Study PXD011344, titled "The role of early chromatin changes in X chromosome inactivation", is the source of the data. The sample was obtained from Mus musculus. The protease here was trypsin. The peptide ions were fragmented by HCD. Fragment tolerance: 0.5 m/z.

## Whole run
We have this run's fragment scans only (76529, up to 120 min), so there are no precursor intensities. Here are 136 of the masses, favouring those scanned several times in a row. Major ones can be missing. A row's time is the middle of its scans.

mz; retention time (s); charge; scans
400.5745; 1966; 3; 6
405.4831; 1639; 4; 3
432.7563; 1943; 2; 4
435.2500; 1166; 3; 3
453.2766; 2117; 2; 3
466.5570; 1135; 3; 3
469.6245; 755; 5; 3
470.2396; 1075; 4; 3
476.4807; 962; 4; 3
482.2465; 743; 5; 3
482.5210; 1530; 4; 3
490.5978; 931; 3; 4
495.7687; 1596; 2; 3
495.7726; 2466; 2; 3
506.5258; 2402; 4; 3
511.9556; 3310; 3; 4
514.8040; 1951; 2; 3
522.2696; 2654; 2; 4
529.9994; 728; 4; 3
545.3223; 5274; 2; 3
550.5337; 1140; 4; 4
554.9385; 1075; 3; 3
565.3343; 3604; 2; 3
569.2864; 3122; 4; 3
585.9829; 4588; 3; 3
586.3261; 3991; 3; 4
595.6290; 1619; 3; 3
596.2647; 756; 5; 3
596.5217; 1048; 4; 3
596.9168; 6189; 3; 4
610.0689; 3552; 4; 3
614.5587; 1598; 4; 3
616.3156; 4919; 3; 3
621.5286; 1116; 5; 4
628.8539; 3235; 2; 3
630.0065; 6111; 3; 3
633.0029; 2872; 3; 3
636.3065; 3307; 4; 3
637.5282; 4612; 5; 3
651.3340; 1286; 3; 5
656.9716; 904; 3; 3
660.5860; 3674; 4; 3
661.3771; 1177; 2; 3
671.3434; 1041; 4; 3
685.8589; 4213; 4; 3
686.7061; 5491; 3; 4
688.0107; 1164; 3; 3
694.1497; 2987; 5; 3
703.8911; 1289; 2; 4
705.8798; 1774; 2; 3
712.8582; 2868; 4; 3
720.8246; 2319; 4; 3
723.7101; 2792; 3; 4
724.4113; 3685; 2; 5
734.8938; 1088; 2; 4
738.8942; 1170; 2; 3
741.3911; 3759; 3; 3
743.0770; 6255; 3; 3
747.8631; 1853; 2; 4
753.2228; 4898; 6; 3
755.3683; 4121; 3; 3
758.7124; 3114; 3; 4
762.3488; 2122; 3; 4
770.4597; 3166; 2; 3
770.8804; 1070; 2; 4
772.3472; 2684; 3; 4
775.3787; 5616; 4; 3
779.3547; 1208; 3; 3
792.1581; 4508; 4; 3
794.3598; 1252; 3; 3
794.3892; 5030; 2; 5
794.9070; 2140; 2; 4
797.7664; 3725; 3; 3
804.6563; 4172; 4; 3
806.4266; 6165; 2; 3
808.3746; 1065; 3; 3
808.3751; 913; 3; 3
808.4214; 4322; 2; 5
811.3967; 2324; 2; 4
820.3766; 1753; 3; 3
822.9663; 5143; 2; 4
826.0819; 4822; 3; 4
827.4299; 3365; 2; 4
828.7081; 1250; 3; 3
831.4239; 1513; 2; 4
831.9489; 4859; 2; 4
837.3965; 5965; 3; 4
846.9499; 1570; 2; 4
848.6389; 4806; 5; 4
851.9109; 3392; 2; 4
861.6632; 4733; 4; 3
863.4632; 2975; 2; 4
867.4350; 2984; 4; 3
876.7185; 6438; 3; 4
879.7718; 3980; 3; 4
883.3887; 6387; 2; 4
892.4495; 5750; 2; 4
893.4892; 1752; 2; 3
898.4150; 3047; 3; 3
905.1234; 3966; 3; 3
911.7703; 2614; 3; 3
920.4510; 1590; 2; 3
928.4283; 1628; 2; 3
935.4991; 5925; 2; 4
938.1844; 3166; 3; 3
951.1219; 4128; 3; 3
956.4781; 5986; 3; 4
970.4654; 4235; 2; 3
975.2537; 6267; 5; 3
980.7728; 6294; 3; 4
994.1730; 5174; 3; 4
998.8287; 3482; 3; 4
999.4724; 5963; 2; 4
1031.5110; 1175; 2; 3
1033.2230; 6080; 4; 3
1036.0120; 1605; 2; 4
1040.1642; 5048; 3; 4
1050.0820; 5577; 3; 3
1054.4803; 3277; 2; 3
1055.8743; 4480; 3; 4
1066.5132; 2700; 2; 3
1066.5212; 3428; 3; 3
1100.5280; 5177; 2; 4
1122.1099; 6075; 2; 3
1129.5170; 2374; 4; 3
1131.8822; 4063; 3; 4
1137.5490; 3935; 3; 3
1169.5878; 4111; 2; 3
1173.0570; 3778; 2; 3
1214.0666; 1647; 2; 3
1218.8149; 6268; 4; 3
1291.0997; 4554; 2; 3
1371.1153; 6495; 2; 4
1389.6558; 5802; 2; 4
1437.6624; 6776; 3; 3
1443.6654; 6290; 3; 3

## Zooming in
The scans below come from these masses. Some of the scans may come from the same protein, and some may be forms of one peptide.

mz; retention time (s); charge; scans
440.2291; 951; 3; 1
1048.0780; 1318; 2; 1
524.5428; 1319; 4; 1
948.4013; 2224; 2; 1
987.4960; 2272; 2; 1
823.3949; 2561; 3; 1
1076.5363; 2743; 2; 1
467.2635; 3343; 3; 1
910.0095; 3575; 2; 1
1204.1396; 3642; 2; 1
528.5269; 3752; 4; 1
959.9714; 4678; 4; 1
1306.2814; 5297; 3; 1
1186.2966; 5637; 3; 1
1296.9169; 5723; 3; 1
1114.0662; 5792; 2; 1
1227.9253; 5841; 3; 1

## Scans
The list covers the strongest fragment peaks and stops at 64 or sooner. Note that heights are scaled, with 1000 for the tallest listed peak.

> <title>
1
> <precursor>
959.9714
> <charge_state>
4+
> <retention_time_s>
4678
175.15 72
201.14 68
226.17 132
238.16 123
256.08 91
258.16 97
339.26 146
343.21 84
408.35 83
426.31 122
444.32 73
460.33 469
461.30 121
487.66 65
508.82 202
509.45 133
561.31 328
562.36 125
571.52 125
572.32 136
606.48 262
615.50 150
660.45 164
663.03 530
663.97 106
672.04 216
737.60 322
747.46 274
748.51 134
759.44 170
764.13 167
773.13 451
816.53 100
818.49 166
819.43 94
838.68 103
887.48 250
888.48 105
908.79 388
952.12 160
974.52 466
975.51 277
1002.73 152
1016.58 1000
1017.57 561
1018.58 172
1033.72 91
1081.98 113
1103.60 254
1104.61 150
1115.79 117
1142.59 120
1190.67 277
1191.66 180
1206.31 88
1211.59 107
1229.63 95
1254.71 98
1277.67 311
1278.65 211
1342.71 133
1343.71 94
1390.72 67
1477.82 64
Fragment annotation: 175.15 -> y1; 460.33 -> y4; 561.31 -> y5; 660.45 -> y6; 747.46 -> y7; 818.49 -> y8; 1016.58 -> y10; 508.82 -> y10²⁺; 1103.60 -> y11; 1190.67 -> y12; 1277.67 -> y13; 1390.72 -> y14; 1477.82 -> y15; 952.12 -> y19²⁺; 1081.98 -> y22²⁺; 759.44 -> b7; 816.53 -> b8; 887.48 -> b9; 974.52 -> b10; 487.66 -> b10²⁺; 1142.59 -> b12; 1229.63 -> b13; 615.50 -> b13²⁺; 1342.71 -> b14; 672.04 -> b14²⁺; 737.60 -> b15²⁺; 773.13 -> b16²⁺; 838.68 -> b17²⁺; 258.16 -> y2-H2O; 1211.59 -> b13-H2O; 908.79 -> y18²⁺ or b19-H2O²⁺; 1002.73 -> y20²⁺ or b21-H2O²⁺; 461.30 -> y4 13C; 562.36 -> y5 13C; 748.51 -> y7 13C; 819.43 -> y8 13C; 888.48 -> b9 13C; 975.51 -> b10 13C; 1017.57 -> y10 13C; 1104.61 -> y11 13C; 1191.66 -> y12 13C; 1278.65 -> y13 13C; 1343.71 -> b14 13C
Match: RDISASEGASPASLMAMGTTSPQLSLSSSPTASVTPSTR
Est. probability: 0.99

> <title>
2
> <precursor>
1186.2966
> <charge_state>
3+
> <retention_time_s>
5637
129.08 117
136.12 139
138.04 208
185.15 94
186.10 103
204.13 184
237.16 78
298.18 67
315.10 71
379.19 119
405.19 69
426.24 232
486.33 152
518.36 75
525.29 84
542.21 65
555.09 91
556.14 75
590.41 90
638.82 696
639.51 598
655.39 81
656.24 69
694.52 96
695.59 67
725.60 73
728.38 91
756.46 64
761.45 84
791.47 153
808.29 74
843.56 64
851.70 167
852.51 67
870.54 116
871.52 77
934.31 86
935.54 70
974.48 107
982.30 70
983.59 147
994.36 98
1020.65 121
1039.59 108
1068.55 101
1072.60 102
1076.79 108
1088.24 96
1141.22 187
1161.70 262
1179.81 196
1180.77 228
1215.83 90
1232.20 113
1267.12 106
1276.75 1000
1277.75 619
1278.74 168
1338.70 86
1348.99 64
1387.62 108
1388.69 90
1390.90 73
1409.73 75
Fragment annotation: 486.33 -> y4; 870.54 -> y7; 983.59 -> y8; 1179.81 -> y10; 590.41 -> y10²⁺; 1276.75 -> y11; 638.82 -> y11²⁺; 851.70 -> y15²⁺; 1387.62 -> y24²⁺; 379.19 -> b3; 542.21 -> b4; 655.39 -> b5; 1076.79 -> b18²⁺; 129.08 -> y1-H2O; 1161.70 -> y10-H2O; 525.29 -> b4-NH3; 136.12 -> imm(Y); 871.52 -> y7 13C; 1277.75 -> y11 13C
Match: QSYYLQTQDPIKLFEPSLQPPVIQQQPLEK picked at isotope +1
Est. probability: 0.60
Competing matches: QSYYLQTQDPIKLFEPSLQ(deam)PPVIQQQPLEK, 0.15; QSYYLQTQ(deam)DPIKLFEPSLQPPVIQQQPLEK, 0.05

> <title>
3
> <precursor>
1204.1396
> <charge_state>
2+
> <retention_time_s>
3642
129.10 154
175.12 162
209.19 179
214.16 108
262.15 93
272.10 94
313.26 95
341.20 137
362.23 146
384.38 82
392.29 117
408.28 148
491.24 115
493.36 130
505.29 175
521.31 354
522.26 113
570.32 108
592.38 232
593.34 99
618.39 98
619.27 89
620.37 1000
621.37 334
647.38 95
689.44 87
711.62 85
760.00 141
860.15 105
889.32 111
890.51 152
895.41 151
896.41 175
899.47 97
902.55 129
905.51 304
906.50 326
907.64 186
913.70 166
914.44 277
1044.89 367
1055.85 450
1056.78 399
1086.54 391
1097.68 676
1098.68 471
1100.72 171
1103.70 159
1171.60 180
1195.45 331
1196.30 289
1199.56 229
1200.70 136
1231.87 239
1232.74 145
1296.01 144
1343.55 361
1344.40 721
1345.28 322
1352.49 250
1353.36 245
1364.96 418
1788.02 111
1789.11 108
Fragment annotation: 392.29 -> y4; 505.29 -> y5; 618.39 -> y6; 689.44 -> y7; 1044.89 -> y10; 1788.02 -> y17; 209.19 -> b2; 408.28 -> b4; 521.31 -> b5; 620.37 -> b6; 1103.70 -> b11; 860.15 -> b16²⁺; 129.10 -> y1-H2O; 913.70 -> y9-NH3; 262.15 -> b3-H2O; 1086.54 -> b11-NH3; 493.36 -> a5; 592.38 -> a6; 890.51 -> a9; 1195.45 -> precursor-H2O²⁺; 522.26 -> b5 13C; 621.37 -> b6 13C; 1789.11 -> y17 13C
Match: HAAQLVPSNGQPYNQLAILASSK
Est. probability: 0.99

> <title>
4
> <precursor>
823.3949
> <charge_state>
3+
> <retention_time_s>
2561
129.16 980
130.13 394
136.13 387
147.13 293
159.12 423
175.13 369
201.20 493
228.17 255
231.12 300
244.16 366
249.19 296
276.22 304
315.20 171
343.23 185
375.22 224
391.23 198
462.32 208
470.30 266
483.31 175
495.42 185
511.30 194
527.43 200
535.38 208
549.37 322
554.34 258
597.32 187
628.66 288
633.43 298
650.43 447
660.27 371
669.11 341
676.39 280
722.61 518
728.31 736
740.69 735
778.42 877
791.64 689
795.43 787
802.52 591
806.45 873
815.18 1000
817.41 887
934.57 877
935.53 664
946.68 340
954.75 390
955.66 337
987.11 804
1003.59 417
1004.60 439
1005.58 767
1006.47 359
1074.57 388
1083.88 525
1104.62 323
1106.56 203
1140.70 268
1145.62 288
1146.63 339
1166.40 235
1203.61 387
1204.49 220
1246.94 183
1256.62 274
Fragment annotation: 175.13 -> y1; 276.22 -> y2; 462.32 -> y4; 549.37 -> y5; 650.43 -> y6; 778.42 -> y7; 934.57 -> y9; 1005.58 -> y10; 1104.62 -> y11; 1203.61 -> y12; 375.22 -> b3-NH3; 249.19 -> a2; 633.43 -> b11²⁺ or y6-NH3; 159.12 -> imm(W); 1006.47 -> y10 13C; 1204.49 -> y12 13C
Match: FEDQASEKGSWVVAGVQTSGETR
Est. probability: 0.99

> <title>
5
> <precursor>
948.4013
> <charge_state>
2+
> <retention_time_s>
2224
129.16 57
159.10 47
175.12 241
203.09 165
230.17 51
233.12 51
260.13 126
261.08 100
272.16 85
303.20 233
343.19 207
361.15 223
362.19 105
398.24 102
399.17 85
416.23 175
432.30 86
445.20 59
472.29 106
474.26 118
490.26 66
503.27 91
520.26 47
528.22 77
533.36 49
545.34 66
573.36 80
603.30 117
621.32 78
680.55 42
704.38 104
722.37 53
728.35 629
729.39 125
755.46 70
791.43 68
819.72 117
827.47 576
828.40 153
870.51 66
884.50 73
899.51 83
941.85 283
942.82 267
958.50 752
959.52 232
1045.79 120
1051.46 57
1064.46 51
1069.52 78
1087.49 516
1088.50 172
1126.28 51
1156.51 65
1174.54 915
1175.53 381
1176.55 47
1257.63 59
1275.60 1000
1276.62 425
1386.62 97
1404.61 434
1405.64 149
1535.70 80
Fragment annotation: 175.12 -> y1; 303.20 -> y2; 722.37 -> y6; 545.34 -> y9²⁺; 755.46 -> y13²⁺; 603.30 -> b6; 704.38 -> b7; 1174.54 -> b11; 472.29 -> b5-H2O; 1156.51 -> b11-H2O; 1175.53 -> b11 13C
Match: LGLCCITCTYCSQTCQR
Est. probability: 0.45

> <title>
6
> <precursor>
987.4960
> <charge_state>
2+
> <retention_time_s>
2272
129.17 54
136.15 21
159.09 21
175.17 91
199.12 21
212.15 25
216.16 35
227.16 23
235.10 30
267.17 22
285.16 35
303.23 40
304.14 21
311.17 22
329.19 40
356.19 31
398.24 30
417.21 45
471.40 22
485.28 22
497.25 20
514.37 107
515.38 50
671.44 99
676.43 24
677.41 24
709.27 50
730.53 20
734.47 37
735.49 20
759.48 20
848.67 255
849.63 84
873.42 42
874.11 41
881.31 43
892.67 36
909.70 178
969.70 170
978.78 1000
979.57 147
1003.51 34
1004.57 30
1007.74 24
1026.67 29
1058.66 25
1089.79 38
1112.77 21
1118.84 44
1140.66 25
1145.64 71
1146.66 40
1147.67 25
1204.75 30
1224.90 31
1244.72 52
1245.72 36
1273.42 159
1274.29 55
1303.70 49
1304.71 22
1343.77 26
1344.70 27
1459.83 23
Fragment annotation: 175.17 -> y1; 303.23 -> y3; 1058.66 -> y10; 1145.64 -> y11; 1244.72 -> y12; 1343.77 -> y13; 216.16 -> b3; 730.53 -> b8; 1003.51 -> b11; 285.16 -> y3-H2O; 398.24 -> y4-H2O; 978.78 -> precursor-H2O²⁺; 1146.66 -> y11 13C; 1344.70 -> y13 13C
Match: GSAQSQ(deam)AVVSSQNEALLGAR
Est. probability: 0.35
Competing matches: GSAQ(deam)SQAVVSSQNEALLGAR, 0.35
Localization is not certain.

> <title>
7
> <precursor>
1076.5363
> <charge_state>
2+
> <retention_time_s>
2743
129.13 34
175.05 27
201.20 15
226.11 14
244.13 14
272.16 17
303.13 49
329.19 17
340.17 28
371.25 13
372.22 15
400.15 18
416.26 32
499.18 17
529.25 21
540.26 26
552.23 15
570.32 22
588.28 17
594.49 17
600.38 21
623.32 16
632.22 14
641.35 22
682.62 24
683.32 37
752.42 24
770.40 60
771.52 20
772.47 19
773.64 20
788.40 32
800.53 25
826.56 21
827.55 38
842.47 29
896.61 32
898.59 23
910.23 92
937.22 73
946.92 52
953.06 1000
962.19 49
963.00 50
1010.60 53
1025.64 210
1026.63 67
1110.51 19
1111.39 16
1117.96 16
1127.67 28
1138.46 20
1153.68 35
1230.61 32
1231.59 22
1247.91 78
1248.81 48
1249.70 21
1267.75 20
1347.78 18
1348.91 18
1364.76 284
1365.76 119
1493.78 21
Fragment annotation: 175.05 -> y1; 303.13 -> y3; 416.26 -> y4; 529.25 -> y5; 600.38 -> y6; 800.53 -> y8; 1025.64 -> y10; 1153.68 -> y11; 1267.75 -> y12; 1364.76 -> y13; 1493.78 -> y14; 272.16 -> b3; 329.19 -> b4; 788.40 -> b9; 1127.67 -> b12; 540.26 -> b7-H2O; 641.35 -> b8-H2O; 770.40 -> b9-H2O; 1110.51 -> b12-NH3; 244.13 -> a3; 771.52 -> b9-H2O 13C; 1026.63 -> y10 13C; 1111.39 -> b12-NH3 13C; 1365.76 -> y13 13C
Match: AEAGAGTTEPNQPQAEALLGAR
Est. probability: 0.99

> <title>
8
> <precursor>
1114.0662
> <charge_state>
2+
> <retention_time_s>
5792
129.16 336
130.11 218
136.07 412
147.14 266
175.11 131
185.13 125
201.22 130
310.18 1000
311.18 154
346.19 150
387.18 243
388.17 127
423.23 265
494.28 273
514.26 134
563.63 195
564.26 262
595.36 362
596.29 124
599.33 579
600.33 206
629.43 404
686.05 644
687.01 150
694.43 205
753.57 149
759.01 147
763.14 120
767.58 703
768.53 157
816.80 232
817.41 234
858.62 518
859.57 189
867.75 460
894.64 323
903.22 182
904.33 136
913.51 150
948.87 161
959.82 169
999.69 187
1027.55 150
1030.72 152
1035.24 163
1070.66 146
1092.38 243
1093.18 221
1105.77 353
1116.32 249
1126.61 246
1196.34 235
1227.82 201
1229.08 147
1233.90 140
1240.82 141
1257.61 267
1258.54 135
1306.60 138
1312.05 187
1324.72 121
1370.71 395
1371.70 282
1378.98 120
Fragment annotation: 147.14 -> y1; 310.18 -> y2; 423.23 -> y3; 494.28 -> y4; 595.36 -> y5; 694.43 -> y6; 387.18 -> b3; 599.33 -> b5; 913.51 -> b7; 1027.55 -> b8; 1126.61 -> b9; 1257.61 -> b10; 629.43 -> b10²⁺; 1370.71 -> b11; 686.05 -> b11²⁺; 767.58 -> b12²⁺; 867.75 -> b14²⁺; 129.16 -> y1-H2O; 136.07 -> imm(Y); 596.29 -> y5 13C; 600.33 -> b5 13C; 1258.54 -> b10 13C; 1371.70 -> b11 13C
Match: TERPDWQNVMLYVTAIYK
Est. probability: 0.99

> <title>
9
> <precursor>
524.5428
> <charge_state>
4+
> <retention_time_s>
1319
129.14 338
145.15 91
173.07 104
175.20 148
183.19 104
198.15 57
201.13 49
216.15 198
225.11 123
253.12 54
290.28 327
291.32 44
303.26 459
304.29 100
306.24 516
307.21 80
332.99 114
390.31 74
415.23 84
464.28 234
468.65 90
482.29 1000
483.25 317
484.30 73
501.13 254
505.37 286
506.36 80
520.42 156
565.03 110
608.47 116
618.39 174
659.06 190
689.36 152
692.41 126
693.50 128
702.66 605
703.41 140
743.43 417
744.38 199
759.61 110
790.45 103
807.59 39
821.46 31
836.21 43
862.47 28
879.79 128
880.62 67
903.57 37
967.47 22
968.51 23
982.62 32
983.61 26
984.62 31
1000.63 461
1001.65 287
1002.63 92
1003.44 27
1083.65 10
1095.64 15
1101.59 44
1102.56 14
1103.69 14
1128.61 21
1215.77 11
Fragment annotation: 175.20 -> y1; 303.26 -> y2; 505.37 -> y4; 253.12 -> y4²⁺; 618.39 -> y5; 689.36 -> y6; 790.45 -> y7; 903.57 -> y8; 1000.63 -> y9; 501.13 -> y9²⁺; 1128.61 -> y10; 565.03 -> y10²⁺; 1215.77 -> y11; 608.47 -> y11²⁺; 659.06 -> y12²⁺; 702.66 -> y13²⁺; 468.65 -> y13³⁺; 807.59 -> y15²⁺; 836.21 -> y16²⁺; 879.79 -> y17²⁺; 225.11 -> b2; 482.29 -> b5; 290.28 -> b6²⁺; 692.41 -> b7; 390.31 -> b8²⁺; 967.47 -> b10; 1095.64 -> b11; 982.62 -> y9-H2O; 693.50 -> y13-H2O²⁺; 464.28 -> b5-H2O; 862.47 -> b9-H2O; 520.42 -> precursor-H2O⁴⁺; 483.25 -> b5 13C; 506.36 -> y4 13C; 1001.65 -> y9 13C
Match: HSISGPISTSKPLTALSDKR
Est. probability: 0.99

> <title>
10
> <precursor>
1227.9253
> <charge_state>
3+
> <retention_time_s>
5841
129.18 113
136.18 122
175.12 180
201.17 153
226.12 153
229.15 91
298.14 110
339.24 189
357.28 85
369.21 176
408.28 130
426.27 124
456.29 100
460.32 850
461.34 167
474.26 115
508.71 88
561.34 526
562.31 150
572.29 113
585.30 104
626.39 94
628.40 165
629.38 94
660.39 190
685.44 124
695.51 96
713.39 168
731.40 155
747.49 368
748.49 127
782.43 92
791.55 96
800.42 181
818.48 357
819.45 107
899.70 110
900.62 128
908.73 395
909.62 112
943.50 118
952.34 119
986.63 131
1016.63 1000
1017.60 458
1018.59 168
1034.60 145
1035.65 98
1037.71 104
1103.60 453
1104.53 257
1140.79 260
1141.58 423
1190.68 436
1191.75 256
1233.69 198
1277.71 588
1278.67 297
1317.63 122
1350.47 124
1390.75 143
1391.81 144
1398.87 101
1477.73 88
Fragment annotation: 175.12 -> y1; 460.32 -> y4; 561.34 -> y5; 747.49 -> y7; 818.48 -> y8; 1016.63 -> y10; 1103.60 -> y11; 1190.68 -> y12; 1277.71 -> y13; 1390.75 -> y14; 1477.73 -> y15; 908.73 -> y18²⁺; 952.34 -> y19²⁺; 229.15 -> b2; 474.26 -> b5; 731.40 -> b8; 986.63 -> b11; 1317.63 -> b14; 298.14 -> b3-H2O; 369.21 -> b4-H2O; 456.29 -> b5-H2O; 585.30 -> b6-H2O; 713.39 -> b8-H2O; 201.17 -> a2; 660.39 -> y6 or b7; 800.42 -> b9-H2O or y8-H2O; 461.34 -> y4 13C; 562.31 -> y5 13C; 748.49 -> y7 13C; 819.45 -> y8 13C; 1017.60 -> y10 13C; 1104.53 -> y11 13C; 1191.75 -> y12 13C; 1278.67 -> y13 13C; 1391.81 -> y14 13C
Match: DISASEGASPASLMAMGTTSPQLSLSSSPTASVTPSTR picked at isotope +1
Est. probability: 0.85

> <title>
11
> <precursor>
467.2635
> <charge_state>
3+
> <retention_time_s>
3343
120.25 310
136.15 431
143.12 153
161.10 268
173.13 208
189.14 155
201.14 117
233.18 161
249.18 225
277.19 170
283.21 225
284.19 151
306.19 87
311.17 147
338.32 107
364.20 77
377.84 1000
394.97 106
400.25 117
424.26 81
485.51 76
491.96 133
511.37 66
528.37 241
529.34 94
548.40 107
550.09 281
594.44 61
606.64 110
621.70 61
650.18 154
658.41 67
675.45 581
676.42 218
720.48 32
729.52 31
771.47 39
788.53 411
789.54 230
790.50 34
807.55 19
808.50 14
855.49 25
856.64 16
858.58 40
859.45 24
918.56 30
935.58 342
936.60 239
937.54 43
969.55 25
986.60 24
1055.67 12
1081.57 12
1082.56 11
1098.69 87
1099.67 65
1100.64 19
Fragment annotation: 400.25 -> y3; 201.14 -> y3²⁺; 528.37 -> y4; 675.45 -> y5; 338.32 -> y5²⁺; 788.53 -> y6; 394.97 -> y6²⁺; 935.58 -> y7; 1098.69 -> y8; 550.09 -> y8²⁺; 606.64 -> y9²⁺; 650.18 -> y10²⁺; 189.14 -> b2; 233.18 -> b4²⁺; 511.37 -> y4-NH3; 658.41 -> y5-NH3; 771.47 -> y6-NH3; 918.56 -> y7-NH3; 491.96 -> b8-H2O²⁺; 161.10 -> a2; 120.25 -> imm(F); 136.15 -> imm(Y); 529.34 -> y4 13C; 676.42 -> y5 13C; 789.54 -> y6 13C; 936.60 -> y7 13C; 1099.67 -> y8 13C
Match: TSLYFLFQRPK
Est. probability: 0.99

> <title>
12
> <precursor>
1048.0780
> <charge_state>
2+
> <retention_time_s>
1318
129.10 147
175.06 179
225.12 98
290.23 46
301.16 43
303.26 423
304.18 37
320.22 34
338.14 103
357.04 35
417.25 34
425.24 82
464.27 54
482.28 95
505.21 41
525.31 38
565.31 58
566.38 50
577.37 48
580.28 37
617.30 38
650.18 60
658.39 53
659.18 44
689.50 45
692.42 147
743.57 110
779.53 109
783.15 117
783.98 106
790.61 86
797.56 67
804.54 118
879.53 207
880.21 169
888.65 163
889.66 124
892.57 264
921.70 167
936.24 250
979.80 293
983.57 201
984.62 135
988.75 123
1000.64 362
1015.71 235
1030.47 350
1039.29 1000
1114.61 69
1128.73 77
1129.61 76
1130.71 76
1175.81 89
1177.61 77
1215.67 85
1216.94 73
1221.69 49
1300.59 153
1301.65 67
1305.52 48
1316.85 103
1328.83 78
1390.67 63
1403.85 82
Same neutral mass as scan 9, in a different charge state and at about the same time. Shared peaks include scan 9's y2, y4, y6, y7, y9, y10, y11 and y17²⁺.
Fragment annotation: 175.06 -> y1; 303.26 -> y2; 505.21 -> y4; 689.50 -> y6; 790.61 -> y7; 1000.64 -> y9; 1128.73 -> y10; 1215.67 -> y11; 1316.85 -> y12; 1403.85 -> y13; 879.53 -> y17²⁺; 936.24 -> y18²⁺; 979.80 -> y19²⁺; 225.12 -> b2; 338.14 -> b3; 425.24 -> b4; 482.28 -> b5; 692.42 -> b7; 779.53 -> b8; 983.57 -> y9-NH3; 320.22 -> b3-H2O; 464.27 -> b5-H2O; 1039.29 -> precursor-H2O²⁺; 984.62 -> y9-NH3 13C
Match: HSISGPISTSKPLTALSDKR
Est. probability: 0.99

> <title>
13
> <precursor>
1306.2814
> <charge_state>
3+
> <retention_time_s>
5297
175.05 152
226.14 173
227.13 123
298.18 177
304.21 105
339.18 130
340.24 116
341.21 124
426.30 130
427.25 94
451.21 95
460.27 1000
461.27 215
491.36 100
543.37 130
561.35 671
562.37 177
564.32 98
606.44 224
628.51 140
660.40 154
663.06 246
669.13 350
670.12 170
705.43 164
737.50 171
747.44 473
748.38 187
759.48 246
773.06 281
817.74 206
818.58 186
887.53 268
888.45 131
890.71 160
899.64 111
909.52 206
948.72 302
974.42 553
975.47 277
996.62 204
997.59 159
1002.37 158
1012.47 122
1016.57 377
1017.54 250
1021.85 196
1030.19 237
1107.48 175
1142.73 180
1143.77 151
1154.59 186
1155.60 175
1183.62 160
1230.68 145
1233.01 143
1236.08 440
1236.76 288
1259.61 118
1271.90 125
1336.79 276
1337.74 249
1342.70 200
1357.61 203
Against scan 1, this peptide measures about 79.97 Da heavier. Recurring here: that scan's b15²⁺, b16²⁺, y1, y4, y5, y6, y7 and y10. Shifted by that mass: scan 1's y11 to 1183.62, y13 to 1357.61.
Fragment annotation: 175.05 -> y1; 460.27 -> y4; 561.35 -> y5; 660.40 -> y6; 747.44 -> y7; 1016.57 -> y10; 1183.62 -> y11; 1357.61 -> y13; 948.72 -> y18²⁺; 759.48 -> b7; 887.53 -> b9; 974.42 -> b10; 1342.70 -> b14; 737.50 -> b15²⁺; 773.06 -> b16²⁺; 1259.61 -> y13-H3PO4; 461.27 -> y4 13C; 562.37 -> y5 13C; 748.38 -> y7 13C; 888.45 -> b9 13C; 975.47 -> b10 13C; 1017.54 -> y10 13C
Match: RDISASEGASPASLMAMGTTSPQLSLSSS(ph)PTASVTPSTR
Est. probability: 0.90

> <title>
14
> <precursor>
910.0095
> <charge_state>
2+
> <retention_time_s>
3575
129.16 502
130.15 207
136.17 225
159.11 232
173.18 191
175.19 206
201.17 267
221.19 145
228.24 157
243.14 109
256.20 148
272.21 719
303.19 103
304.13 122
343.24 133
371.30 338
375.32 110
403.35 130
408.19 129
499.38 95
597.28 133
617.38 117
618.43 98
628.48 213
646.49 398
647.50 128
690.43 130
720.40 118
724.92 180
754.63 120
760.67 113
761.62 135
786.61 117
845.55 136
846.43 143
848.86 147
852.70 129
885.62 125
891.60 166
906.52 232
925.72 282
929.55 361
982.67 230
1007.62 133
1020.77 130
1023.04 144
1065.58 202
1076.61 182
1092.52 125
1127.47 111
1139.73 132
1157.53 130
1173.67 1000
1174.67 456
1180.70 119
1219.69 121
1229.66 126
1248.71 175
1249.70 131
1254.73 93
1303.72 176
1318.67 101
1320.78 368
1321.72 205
Fragment annotation: 690.43 -> y6; 929.55 -> y9; 1076.61 -> y10; 1173.67 -> y11; 1320.78 -> y12; 724.92 -> y13²⁺; 201.17 -> b2; 272.21 -> b3; 371.30 -> b4; 499.38 -> b5; 646.49 -> b6; 129.16 -> y1-H2O; 1303.72 -> y12-NH3; 628.48 -> b6-H2O; 173.18 -> a2; 343.24 -> a4; 647.50 -> b6 13C; 1174.67 -> y11 13C; 1321.72 -> y12 13C
Match: SIAVKFPFPAASTNLQK
Est. probability: 0.99

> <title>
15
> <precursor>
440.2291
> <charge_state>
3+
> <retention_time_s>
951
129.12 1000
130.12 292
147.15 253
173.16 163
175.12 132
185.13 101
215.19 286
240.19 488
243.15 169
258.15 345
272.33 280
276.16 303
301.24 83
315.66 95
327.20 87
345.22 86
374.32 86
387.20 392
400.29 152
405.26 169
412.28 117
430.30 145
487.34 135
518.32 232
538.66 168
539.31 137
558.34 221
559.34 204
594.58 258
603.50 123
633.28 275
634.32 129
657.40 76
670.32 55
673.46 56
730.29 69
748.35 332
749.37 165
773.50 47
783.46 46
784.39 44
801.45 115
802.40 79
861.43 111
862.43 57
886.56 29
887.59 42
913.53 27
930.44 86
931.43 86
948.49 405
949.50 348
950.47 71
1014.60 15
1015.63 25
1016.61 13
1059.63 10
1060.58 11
Fragment annotation: 147.15 -> y1; 276.16 -> y2; 405.26 -> y3; 518.32 -> y4; 633.28 -> y5; 748.35 -> y6; 861.43 -> y7; 948.49 -> y8; 538.66 -> y9²⁺; 603.50 -> y10²⁺; 243.15 -> b2; 801.45 -> b7; 129.12 -> y1-H2O; 258.15 -> y2-H2O; 387.20 -> y3-H2O; 730.29 -> y6-H2O; 930.44 -> y8-H2O; 783.46 -> b7-H2O; 215.19 -> a2; 430.30 -> a4; 886.56 -> a8; 634.32 -> y5 13C; 749.37 -> y6 13C; 862.43 -> y7 13C
Match: LEKSIDDLEEK
Est. probability: 0.99

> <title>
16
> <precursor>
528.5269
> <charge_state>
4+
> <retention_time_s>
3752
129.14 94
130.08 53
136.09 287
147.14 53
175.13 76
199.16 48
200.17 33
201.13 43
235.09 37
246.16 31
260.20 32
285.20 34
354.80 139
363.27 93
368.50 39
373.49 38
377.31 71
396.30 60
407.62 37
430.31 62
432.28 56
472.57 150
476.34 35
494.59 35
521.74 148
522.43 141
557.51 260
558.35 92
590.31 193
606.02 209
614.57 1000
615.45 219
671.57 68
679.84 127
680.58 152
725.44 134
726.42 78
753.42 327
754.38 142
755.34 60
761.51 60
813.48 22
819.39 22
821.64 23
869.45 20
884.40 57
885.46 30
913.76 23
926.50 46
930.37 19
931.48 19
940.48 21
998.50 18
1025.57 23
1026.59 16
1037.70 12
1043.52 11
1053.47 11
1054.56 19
Fragment annotation: 175.13 -> y1; 430.31 -> y4; 472.57 -> y8²⁺; 521.74 -> y9²⁺; 557.51 -> y10²⁺; 614.57 -> y11²⁺; 679.84 -> y12²⁺; 761.51 -> y13²⁺; 476.34 -> b4; 590.31 -> b5; 753.42 -> b6; 377.31 -> b6²⁺; 884.40 -> b7; 998.50 -> b8; 926.50 -> y8-NH3; 1025.57 -> y9-NH3; 285.20 -> a3; 725.44 -> a6; 136.09 -> imm(Y); 754.38 -> b6 13C; 885.46 -> b7 13C; 1026.59 -> y9-NH3 13C
Match: GRVYNYMNAVERDLAALR
Est. probability: 0.99

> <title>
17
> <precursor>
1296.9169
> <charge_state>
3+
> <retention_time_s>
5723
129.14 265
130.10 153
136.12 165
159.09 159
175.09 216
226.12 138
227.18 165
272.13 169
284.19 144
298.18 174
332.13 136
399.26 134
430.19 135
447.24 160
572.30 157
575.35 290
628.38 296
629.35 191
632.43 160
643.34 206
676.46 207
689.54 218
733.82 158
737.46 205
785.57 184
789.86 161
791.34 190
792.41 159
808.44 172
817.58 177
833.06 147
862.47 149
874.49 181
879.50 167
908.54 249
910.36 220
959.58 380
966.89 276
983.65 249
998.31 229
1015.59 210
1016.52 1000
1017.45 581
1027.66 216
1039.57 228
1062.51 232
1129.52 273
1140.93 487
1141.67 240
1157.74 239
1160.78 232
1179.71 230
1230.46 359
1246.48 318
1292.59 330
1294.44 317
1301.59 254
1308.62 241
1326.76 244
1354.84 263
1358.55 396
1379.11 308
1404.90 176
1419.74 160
Fragment annotation: 447.24 -> y4; 575.35 -> y6; 676.46 -> y7; 862.47 -> y8; 959.58 -> y9; 1016.52 -> y10; 1129.52 -> y11; 1230.46 -> y12; 1301.59 -> y13; 1358.55 -> y14; 910.36 -> y18²⁺; 1404.90 -> y26²⁺; 226.12 -> b3²⁺; 908.54 -> b7; 1157.74 -> b19²⁺; 1294.44 -> b22²⁺; 129.14 -> y1-H2O; 430.19 -> y4-NH3; 1062.51 -> b9-H2O; 159.09 -> imm(W); 1017.45 -> y10 13C
Match: FRFQTIDGDWENSVSWTEDESGATIGPWTGAANDK picked at isotope +1
Est. probability: 0.65
Competing matches: FRFQTIDGDWEN(deam)SVSWTEDESGATIGPWTGAANDK, 0.15

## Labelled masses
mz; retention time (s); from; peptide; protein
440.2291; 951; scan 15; LEKSIDDLEEK; a variant or close relative of Tpm1
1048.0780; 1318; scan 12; HSISGPISTSKPLTALSDKR; Specc1l
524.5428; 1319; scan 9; HSISGPISTSKPLTALSDKR; Specc1l
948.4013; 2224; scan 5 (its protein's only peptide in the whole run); LGLCCITCTYCSQTCQR (only a guess); Zmym3, if the peptide is right (rests on one peptide)
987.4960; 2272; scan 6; GSAQSQ(deam)AVVSSQNEALLGAR (only a guess); Armcx4, if the peptide is right
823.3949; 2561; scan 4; FEDQASEKGSWVVAGVQTSGETR; Armcx4
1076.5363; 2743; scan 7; AEAGAGTTEPNQPQAEALLGAR; Armcx4
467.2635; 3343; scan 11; TSLYFLFQRPK; Armcx4
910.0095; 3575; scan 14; SIAVKFPFPAASTNLQK; Smg7
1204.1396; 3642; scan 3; HAAQLVPSNGQPYNQLAILASSK; Smg7
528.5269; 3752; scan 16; GRVYNYMNAVERDLAALR; Specc1l
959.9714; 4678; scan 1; RDISASEGASPASLMAMGTTSPQLSLSSSPTASVTPSTR; Specc1l
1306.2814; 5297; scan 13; RDISASEGASPASLMAMGTTSPQLSLSSS(ph)PTASVTPSTR; Specc1l
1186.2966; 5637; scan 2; QSYYLQTQDPIKLFEPSLQPPVIQQQPLEK picked at isotope +1 (uncertain); Smg7, if the peptide is right
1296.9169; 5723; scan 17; FRFQTIDGDWENSVSWTEDESGATIGPWTGAANDK picked at isotope +1 (uncertain); Armcx4, if the peptide is right
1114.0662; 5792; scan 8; TERPDWQNVMLYVTAIYK; Specc1l
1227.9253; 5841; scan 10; DISASEGASPASLMAMGTTSPQLSLSSSPTASVTPSTR picked at isotope +1; Specc1l

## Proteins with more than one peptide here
- Scans 1, 8, 9, 10, 12, 13 and 16: 5 peptides of Cytospin-A (Specc1l, Q2KN98). These scans cover residues 806-823, 887-906, 954-992 and 1097-1114 of its 1118 residues.
- Scans 3 and 14: 2 peptides of Nonsense-mediated mRNA decay factor SMG7 (Smg7, Q5RJH6). These scans cover residues 177-199 and 212-228 of its 1138 residues. Scan 2 may belong here too.
- Scans 4, 7 and 11: 3 peptides of Armadillo repeat containing, X-linked 4 (Armcx4, E9PWM3). These scans cover residues 750-771, 1150-1172 and 2317-2327 of its 2356 residues. Scans 6 and 17 may belong here too.